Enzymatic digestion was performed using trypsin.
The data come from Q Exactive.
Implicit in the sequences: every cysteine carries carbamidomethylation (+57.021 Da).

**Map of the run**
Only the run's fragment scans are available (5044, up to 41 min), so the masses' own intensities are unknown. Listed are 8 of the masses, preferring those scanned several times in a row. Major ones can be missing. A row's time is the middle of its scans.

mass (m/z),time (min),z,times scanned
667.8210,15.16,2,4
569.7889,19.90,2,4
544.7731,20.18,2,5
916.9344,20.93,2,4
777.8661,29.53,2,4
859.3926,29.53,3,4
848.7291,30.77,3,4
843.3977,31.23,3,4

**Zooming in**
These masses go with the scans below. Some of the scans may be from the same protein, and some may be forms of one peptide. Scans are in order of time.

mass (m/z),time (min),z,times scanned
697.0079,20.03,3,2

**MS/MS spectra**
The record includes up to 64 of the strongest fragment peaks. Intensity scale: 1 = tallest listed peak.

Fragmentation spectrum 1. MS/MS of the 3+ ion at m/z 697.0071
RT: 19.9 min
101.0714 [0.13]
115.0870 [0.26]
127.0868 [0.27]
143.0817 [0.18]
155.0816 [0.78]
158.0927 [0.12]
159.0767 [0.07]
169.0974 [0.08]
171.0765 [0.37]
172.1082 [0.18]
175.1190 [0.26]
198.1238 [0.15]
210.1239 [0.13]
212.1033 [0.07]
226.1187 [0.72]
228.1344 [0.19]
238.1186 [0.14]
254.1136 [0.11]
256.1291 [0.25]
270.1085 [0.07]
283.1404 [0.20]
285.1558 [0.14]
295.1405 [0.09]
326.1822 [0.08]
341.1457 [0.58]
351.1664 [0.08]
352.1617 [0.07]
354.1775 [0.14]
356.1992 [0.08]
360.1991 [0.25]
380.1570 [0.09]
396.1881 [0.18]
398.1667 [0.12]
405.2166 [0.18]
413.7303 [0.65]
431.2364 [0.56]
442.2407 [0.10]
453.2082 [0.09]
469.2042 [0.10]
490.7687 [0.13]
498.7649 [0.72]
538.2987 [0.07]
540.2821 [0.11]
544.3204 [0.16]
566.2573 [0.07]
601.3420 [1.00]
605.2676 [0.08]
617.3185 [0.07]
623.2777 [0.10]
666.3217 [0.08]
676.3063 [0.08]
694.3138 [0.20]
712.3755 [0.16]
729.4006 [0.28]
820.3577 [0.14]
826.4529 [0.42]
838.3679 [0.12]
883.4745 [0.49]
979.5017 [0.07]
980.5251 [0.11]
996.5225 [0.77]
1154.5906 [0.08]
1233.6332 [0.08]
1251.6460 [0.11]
Explained peaks: y1 175.1190; y3 360.1991; y10 996.5225; y10^2+ 498.7649; y12 1154.5906; y13 1251.6460; b11 838.3679; y1-NH3 158.0927; y10-NH3 979.5017; y11-H2O^2+ 540.2821; y13-H2O 1233.6332; y13-H2O^2+ 617.3185; b5-H2O 352.1617; b11-H2O 820.3577; internal-PGA 226.1187; internal-PGT-H2O 238.1186; internal-PGT 256.1291; internal-DGP 270.1085; internal-GPQ 283.1404; internal-PGAD 341.1457; internal-PGADG 398.1667; Q immonium 101.0714
First choice: GSPGADGPAGAPGTPGPQGISGQR
Estimated probability: 60%

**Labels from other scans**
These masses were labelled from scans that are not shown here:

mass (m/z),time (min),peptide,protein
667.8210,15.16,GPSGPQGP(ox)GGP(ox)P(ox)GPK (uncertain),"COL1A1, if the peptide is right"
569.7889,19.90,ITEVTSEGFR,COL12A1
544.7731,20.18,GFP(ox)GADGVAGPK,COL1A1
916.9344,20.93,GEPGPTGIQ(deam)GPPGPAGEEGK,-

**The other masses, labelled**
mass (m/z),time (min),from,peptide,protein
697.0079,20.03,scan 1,GSPGADGPAGAPGTPGPQGISGQR (uncertain),-
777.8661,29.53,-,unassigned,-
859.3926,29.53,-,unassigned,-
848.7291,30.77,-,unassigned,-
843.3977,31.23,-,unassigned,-